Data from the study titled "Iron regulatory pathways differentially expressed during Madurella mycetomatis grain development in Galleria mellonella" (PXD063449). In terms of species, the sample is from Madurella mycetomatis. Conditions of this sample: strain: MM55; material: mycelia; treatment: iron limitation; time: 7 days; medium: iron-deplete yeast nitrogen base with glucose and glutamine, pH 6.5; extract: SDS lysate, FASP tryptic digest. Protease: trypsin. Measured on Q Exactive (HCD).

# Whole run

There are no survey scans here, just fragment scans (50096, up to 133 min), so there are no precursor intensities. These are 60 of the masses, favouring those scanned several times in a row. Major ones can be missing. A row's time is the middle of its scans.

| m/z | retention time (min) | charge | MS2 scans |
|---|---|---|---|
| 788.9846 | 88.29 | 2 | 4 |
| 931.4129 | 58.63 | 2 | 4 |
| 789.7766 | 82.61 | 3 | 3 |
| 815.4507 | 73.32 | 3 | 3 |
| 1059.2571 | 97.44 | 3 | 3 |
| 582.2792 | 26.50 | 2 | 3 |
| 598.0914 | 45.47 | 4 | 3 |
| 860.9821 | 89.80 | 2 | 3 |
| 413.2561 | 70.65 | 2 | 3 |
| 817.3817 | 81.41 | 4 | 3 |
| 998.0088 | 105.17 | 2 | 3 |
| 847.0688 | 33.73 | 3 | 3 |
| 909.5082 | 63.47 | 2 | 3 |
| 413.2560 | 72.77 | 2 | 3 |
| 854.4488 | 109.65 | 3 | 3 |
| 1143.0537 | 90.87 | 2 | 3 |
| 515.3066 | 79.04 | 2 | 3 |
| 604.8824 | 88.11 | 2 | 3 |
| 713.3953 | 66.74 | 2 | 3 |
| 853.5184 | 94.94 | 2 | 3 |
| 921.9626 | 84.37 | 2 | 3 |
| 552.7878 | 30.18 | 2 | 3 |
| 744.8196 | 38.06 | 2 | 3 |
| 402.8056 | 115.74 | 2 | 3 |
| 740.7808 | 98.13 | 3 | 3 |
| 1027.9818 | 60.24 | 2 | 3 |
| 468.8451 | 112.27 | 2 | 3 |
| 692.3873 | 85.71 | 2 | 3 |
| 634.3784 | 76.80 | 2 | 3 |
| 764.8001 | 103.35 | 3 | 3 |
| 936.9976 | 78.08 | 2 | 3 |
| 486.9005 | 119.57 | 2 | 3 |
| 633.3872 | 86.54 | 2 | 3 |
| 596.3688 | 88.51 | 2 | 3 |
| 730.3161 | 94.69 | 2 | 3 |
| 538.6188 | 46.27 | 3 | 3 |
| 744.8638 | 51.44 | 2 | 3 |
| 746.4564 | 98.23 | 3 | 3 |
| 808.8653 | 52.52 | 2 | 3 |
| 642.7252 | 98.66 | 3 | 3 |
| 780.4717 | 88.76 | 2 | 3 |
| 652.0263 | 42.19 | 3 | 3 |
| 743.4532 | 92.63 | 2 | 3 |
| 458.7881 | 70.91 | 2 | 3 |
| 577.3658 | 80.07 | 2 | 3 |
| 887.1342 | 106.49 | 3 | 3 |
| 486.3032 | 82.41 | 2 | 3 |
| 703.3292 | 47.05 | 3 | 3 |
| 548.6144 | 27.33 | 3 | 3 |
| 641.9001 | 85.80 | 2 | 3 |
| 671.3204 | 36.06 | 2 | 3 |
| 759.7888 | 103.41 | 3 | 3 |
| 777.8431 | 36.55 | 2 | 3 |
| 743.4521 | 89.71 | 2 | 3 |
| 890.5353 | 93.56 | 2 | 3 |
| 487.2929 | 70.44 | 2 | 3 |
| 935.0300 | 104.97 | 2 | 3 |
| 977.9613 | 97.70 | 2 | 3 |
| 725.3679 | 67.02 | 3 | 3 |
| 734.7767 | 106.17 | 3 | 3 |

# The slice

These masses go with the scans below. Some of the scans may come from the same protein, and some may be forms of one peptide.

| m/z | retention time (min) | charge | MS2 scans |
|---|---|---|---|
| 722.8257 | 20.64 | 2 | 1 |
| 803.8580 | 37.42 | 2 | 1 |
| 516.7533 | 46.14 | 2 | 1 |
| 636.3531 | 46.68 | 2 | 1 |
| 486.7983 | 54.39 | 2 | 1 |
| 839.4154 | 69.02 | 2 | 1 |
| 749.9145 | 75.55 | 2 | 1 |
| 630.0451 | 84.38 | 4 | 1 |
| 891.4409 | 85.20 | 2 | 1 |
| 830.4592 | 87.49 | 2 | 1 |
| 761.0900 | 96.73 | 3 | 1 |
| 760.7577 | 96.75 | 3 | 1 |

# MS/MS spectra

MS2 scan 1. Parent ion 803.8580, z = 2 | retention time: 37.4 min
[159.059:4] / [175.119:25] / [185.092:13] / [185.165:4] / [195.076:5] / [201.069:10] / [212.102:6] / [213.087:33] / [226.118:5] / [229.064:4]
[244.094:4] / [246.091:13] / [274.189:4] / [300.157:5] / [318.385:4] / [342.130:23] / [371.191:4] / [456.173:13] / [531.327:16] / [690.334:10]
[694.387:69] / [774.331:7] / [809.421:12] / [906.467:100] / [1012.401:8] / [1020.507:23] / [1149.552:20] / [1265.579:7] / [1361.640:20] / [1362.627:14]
What it could be:
* MNPDENPDYGSLVR, confident
Matched peaks: 175.119 [y1]; 185.092 [int. PD-CO]; 212.102 [int. NP]; 213.087 [int. PD]; 229.064 [b2-NH3]; 244.094 [int. EN]; 246.091 [b2]; 274.189 [y2]; 342.130 [int. PDE]; 456.173 [int. NPDE]; 531.327 [y5]; 694.387 [y6]; 809.421 [y7]; 906.467 [y8]; 1020.507 [y9]; 1149.552 [y10]; 1361.640 [y12]

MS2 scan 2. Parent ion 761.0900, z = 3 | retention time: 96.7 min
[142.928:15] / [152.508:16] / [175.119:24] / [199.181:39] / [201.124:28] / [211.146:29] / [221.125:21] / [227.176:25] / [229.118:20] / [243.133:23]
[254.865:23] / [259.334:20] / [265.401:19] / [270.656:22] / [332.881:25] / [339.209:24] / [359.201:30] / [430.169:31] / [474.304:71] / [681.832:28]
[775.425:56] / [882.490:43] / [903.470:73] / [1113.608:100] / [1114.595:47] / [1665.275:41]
What it could be:
* LLEQGDLILATPIQWDVLSR via the M+1 peak, probable
Matched peaks: 175.119 [y1]; 199.181 [a2]; 201.124 [int. LS]; 211.146 [int. PI]; 227.176 [b2]; 229.118 [int. DL]; 243.133 [int. LE]; 474.304 [y4]; 882.490 [b8]; 903.470 [y7]; 1113.608 [y9]

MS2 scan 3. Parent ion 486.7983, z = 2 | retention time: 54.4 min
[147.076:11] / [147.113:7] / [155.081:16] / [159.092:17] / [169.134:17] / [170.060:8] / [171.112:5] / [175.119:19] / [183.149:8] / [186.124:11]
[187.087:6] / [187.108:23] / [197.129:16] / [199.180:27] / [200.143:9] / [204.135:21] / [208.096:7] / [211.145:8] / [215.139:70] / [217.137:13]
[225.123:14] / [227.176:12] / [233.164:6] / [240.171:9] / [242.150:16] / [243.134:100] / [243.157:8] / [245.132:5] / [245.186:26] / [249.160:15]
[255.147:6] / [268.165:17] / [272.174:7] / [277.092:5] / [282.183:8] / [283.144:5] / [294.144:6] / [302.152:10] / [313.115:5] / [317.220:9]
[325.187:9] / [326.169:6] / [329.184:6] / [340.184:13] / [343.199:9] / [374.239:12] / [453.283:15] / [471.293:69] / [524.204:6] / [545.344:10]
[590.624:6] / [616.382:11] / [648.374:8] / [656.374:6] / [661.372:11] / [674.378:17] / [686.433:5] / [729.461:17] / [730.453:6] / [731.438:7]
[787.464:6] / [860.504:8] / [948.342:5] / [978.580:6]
What it could be:
* IQFLPGIGK, confident
Matched peaks: 147.113 [y1]; 186.124 [y2-H2O]; 187.108 [y2-NH3]; 204.135 [y2]; 225.123 [b2-NH3]; 242.150 [b2]; 268.165 [int. LPG]; 317.220 [y3]; 325.187 [int. PGIG]; 374.239 [y4]; 471.293 [y5]; 656.374 [b6]; 731.438 [y7]

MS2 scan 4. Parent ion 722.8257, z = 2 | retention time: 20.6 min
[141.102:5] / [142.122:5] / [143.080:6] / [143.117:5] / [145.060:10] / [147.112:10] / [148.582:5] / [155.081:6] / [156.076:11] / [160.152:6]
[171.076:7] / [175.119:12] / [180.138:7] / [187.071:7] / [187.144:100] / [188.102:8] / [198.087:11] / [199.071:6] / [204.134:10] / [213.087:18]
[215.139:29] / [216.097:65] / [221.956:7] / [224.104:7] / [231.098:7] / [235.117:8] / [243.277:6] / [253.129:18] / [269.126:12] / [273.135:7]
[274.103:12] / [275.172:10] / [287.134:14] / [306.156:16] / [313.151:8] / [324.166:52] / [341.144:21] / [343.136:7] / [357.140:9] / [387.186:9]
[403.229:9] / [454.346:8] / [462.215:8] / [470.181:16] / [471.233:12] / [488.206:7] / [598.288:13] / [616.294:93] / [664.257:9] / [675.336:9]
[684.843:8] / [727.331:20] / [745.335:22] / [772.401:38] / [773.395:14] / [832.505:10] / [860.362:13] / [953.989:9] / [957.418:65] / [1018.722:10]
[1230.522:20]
What it could be:
* TLSGEPDEPGGEEK, confident
Matched peaks: 145.060 [int. SG]; 147.112 [y1]; 155.081 [int. PG]; 187.071 [int. GE]; 187.144 [a2]; 213.087 [int. PD]; 215.139 [b2]; 274.103 [int. SGE]; 341.144 [int. EPGG]; 387.186 [y3-H2O]; 462.215 [y4]; 598.288 [y6-H2O]; 616.294 [y6]; 727.331 [y7-H2O]; 745.335 [y7]; 860.362 [y8]; 957.418 [y9]; 1230.522 [y12]

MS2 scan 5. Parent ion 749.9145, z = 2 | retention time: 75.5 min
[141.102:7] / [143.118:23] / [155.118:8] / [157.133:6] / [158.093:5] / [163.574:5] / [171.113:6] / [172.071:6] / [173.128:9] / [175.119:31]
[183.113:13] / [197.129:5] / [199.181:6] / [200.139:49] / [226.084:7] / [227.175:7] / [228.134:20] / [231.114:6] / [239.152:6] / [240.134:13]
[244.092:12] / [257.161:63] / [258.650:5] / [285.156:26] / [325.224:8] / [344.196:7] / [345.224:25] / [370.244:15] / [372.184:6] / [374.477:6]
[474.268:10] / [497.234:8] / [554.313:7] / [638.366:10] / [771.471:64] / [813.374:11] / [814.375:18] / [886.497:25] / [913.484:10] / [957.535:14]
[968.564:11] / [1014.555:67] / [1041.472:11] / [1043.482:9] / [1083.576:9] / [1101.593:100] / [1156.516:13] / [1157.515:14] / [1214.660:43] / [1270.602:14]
What it could be:
* GGGILSGADALIEGIR, confident
Matched peaks: 143.118 [int. GI-CO]; 158.093 [y1-NH3]; 171.113 [int. GI]; 172.071 [b3]; 175.119 [y1]; 199.181 [int. IL-CO]; 227.175 [int. IL]; 228.134 [int. GGI]; 244.092 [int. GAD]; 257.161 [a4]; 285.156 [b4]; 345.224 [y3]; 474.268 [y4]; 771.471 [y7]; 886.497 [y8]; 957.535 [y9]; 1014.555 [y10]; 1083.576 [y11-H2O]; 1101.593 [y11]; 1214.660 [y12]

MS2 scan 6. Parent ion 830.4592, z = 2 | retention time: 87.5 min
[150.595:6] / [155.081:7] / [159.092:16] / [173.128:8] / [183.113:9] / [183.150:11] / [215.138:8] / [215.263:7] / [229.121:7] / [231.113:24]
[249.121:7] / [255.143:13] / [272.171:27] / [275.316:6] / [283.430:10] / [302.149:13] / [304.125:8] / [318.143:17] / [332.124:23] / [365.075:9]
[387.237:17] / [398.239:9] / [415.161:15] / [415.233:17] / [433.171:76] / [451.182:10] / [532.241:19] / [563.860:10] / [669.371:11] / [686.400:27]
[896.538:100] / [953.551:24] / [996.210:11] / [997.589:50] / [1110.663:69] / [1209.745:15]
What it could be:
* DSFTVITPIPGFIPR, probable
Matched peaks: 155.081 [int. PG]; 215.138 [int. IT]; 255.143 [y2-NH3]; 272.171 [y2]; 302.149 [int. PGF]; 332.124 [b3-H2O]; 415.233 [int. IPGF]; 433.171 [b4-H2O]; 451.182 [b4]; 532.241 [b5-H2O]; 669.371 [y6-NH3]; 686.400 [y6]; 896.538 [y8]; 997.589 [y9]; 1110.663 [y10]; 1209.745 [y11]

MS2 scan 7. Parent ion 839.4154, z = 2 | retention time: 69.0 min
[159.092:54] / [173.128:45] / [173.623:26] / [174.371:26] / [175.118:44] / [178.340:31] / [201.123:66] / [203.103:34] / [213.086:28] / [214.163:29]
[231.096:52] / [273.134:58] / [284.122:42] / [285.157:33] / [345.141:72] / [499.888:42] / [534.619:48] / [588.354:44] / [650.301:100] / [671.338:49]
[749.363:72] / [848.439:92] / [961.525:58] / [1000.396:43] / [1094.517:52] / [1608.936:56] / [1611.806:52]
What it could be:
* TENWWLVVGEESTK, probable
Matched peaks: 159.092 [imm W]; 203.103 [a2]; 213.086 [b2-H2O]; 231.096 [b2]; 345.141 [b3]; 650.301 [y6]; 749.363 [y7]; 848.439 [y8]; 961.525 [y9]

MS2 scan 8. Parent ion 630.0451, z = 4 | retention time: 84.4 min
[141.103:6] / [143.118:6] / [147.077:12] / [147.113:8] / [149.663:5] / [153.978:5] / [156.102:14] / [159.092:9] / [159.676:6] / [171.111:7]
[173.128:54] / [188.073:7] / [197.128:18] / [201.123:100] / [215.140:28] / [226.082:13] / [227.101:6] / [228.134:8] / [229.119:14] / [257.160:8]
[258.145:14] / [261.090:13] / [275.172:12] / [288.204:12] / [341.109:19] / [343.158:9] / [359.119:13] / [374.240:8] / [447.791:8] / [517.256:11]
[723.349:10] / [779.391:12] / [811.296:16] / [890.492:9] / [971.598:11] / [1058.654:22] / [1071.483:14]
What it could be:
* DIENDLMELFDYEHHEIVQK, probable
Matched peaks: 147.113 [y1]; 201.123 [a2]; 229.119 [b2]; 257.160 [y2-H2O]; 258.145 [y2-NH3]; 275.172 [y2]; 341.109 [int. END-H2O]; 359.119 [int. END]; 374.240 [y3]; 517.256 [int. HHEI]; 779.391 [y12++]; 890.492 [y7]

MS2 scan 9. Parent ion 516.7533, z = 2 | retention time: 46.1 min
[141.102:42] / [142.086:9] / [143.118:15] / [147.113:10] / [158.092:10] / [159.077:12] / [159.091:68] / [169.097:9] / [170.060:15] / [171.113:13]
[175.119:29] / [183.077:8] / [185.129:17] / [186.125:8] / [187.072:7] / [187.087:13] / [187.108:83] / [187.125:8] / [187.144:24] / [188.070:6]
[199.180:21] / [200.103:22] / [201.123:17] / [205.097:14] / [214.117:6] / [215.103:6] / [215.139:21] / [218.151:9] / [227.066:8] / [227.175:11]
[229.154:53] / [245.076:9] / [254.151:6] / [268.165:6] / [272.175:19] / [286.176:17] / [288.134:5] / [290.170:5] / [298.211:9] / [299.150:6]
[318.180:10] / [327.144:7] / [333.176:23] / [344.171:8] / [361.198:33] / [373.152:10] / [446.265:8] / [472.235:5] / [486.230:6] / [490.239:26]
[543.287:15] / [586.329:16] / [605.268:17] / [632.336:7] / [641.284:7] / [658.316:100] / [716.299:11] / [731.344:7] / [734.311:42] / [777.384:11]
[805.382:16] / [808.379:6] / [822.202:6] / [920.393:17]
What it could be:
* DVGEWIDAK, confident
Matched peaks: 147.113 [y1]; 159.091 [imm W]; 187.108 [a2]; 201.123 [y2-NH3]; 215.103 [b2]; 218.151 [y2]; 333.176 [y3]; 373.152 [int. GEW]; 446.265 [y4]; 632.336 [y5]

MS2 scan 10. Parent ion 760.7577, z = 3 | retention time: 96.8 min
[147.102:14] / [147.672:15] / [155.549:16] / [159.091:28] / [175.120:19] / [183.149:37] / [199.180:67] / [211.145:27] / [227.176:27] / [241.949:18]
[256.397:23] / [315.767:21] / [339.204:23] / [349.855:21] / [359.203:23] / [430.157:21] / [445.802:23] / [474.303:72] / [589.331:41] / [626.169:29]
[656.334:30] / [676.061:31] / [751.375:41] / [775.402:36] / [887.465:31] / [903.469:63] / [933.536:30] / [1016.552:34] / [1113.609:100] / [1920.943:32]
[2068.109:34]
What it could be:
* LLEQGDLILATPIQWDVLSR, probable
Matched peaks: 159.091 [imm W]; 175.120 [y1]; 183.149 [int. PI-CO]; 199.180 [a2]; 211.145 [int. PI]; 227.176 [b2]; 339.204 [int. PIQ]; 430.157 [int. EQGD]; 474.303 [y4]; 589.331 [y5]; 656.334 [b6]; 775.402 [y6]; 903.469 [y7]; 1016.552 [y8]; 1113.609 [y9]

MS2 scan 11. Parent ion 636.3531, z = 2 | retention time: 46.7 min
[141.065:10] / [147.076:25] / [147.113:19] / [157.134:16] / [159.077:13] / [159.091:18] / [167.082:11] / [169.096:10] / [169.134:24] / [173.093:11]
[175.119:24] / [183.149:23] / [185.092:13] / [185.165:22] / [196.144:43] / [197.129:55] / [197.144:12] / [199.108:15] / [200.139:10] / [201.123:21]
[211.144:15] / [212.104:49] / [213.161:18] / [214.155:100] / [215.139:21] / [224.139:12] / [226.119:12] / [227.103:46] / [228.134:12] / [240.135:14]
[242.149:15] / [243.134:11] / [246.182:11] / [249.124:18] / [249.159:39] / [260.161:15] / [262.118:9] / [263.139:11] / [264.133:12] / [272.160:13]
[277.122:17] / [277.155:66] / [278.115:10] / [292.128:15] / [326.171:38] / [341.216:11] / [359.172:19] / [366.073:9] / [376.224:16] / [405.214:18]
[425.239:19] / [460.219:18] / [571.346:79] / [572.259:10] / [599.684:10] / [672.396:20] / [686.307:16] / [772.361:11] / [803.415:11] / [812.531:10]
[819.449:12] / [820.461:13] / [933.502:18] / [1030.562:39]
What it could be:
* QIPNFTPEVVK, confident
Matched peaks: 147.113 [y1]; 214.155 [a2]; 224.139 [b2-H2O]; 242.149 [b2]; 246.182 [y2]; 326.171 [int. PEV]; 359.172 [int. PNF]; 425.239 [int. PEVV]; 460.219 [int. PNFT]; 571.346 [y5]; 672.396 [y6]; 819.449 [y7]; 933.502 [y8]; 1030.562 [y9]

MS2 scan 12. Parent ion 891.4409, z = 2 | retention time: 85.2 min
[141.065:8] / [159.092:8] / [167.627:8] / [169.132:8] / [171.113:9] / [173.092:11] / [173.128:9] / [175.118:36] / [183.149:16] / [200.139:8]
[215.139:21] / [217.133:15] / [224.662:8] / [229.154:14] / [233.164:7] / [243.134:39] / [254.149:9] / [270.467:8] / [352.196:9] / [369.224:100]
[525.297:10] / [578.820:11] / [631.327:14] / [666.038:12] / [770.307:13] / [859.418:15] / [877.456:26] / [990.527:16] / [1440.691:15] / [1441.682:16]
What it could be:
* IEVPFSSYFDLDPPR, probable
Matched peaks: 175.118 [y1]; 215.139 [a2]; 243.134 [b2]; 352.196 [y3-NH3]; 369.224 [y3]; 859.418 [y7]; 1440.691 [y12]

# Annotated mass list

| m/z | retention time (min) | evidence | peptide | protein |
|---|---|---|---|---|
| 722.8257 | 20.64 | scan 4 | TLSGEPDEPGGEEK | RNA helicase (A0A175WJM2) |
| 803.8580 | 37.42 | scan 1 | MNPDENPDYGSLVR | RNA helicase (A0A175WJM2) |
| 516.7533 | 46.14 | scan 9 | DVGEWIDAK | RNA helicase (A0A175WJM2) |
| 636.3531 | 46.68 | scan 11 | QIPNFTPEVVK | RNA helicase (A0A175WJM2) |
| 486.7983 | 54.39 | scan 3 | IQFLPGIGK | DUF7053 domain-containing protein (A0A175W5G2) |
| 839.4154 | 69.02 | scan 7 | TENWWLVVGEESTK | RNA helicase (A0A175WJM2) |
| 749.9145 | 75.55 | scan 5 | GGGILSGADALIEGIR | RNA helicase (A0A175WJM2) |
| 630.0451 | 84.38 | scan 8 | DIENDLMELFDYEHHEIVQK | RNA helicase (A0A175WJM2) |
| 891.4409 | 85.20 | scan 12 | IEVPFSSYFDLDPPR | RNA helicase (A0A175WJM2) |
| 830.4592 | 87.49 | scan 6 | DSFTVITPIPGFIPR | DUF7053 domain-containing protein (A0A175W5G2) |
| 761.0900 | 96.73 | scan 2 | LLEQGDLILATPIQWDVLSR via the M+1 peak | RNA helicase (A0A175WJM2) |
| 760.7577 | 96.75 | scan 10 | LLEQGDLILATPIQWDVLSR | RNA helicase (A0A175WJM2) |

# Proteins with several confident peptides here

- Scans 1, 2, 4, 5, 7, 8, 9, 10, 11 and 12: 9 peptides of RNA helicase (MMYC01_200512, A0A175WJM2). These scans cover residues 98-113, 334-347, 351-370, 1199-1213, 1474-1493, 1555-1563, 2018-2028, 2045-2058 and 2129-2142 of its 2212 residues.
- Scans 3 and 6: 2 peptides of DUF7053 domain-containing protein (MMYC01_204905, A0A175W5G2). These scans cover residues 6-20 and 68-76 of its 423 residues.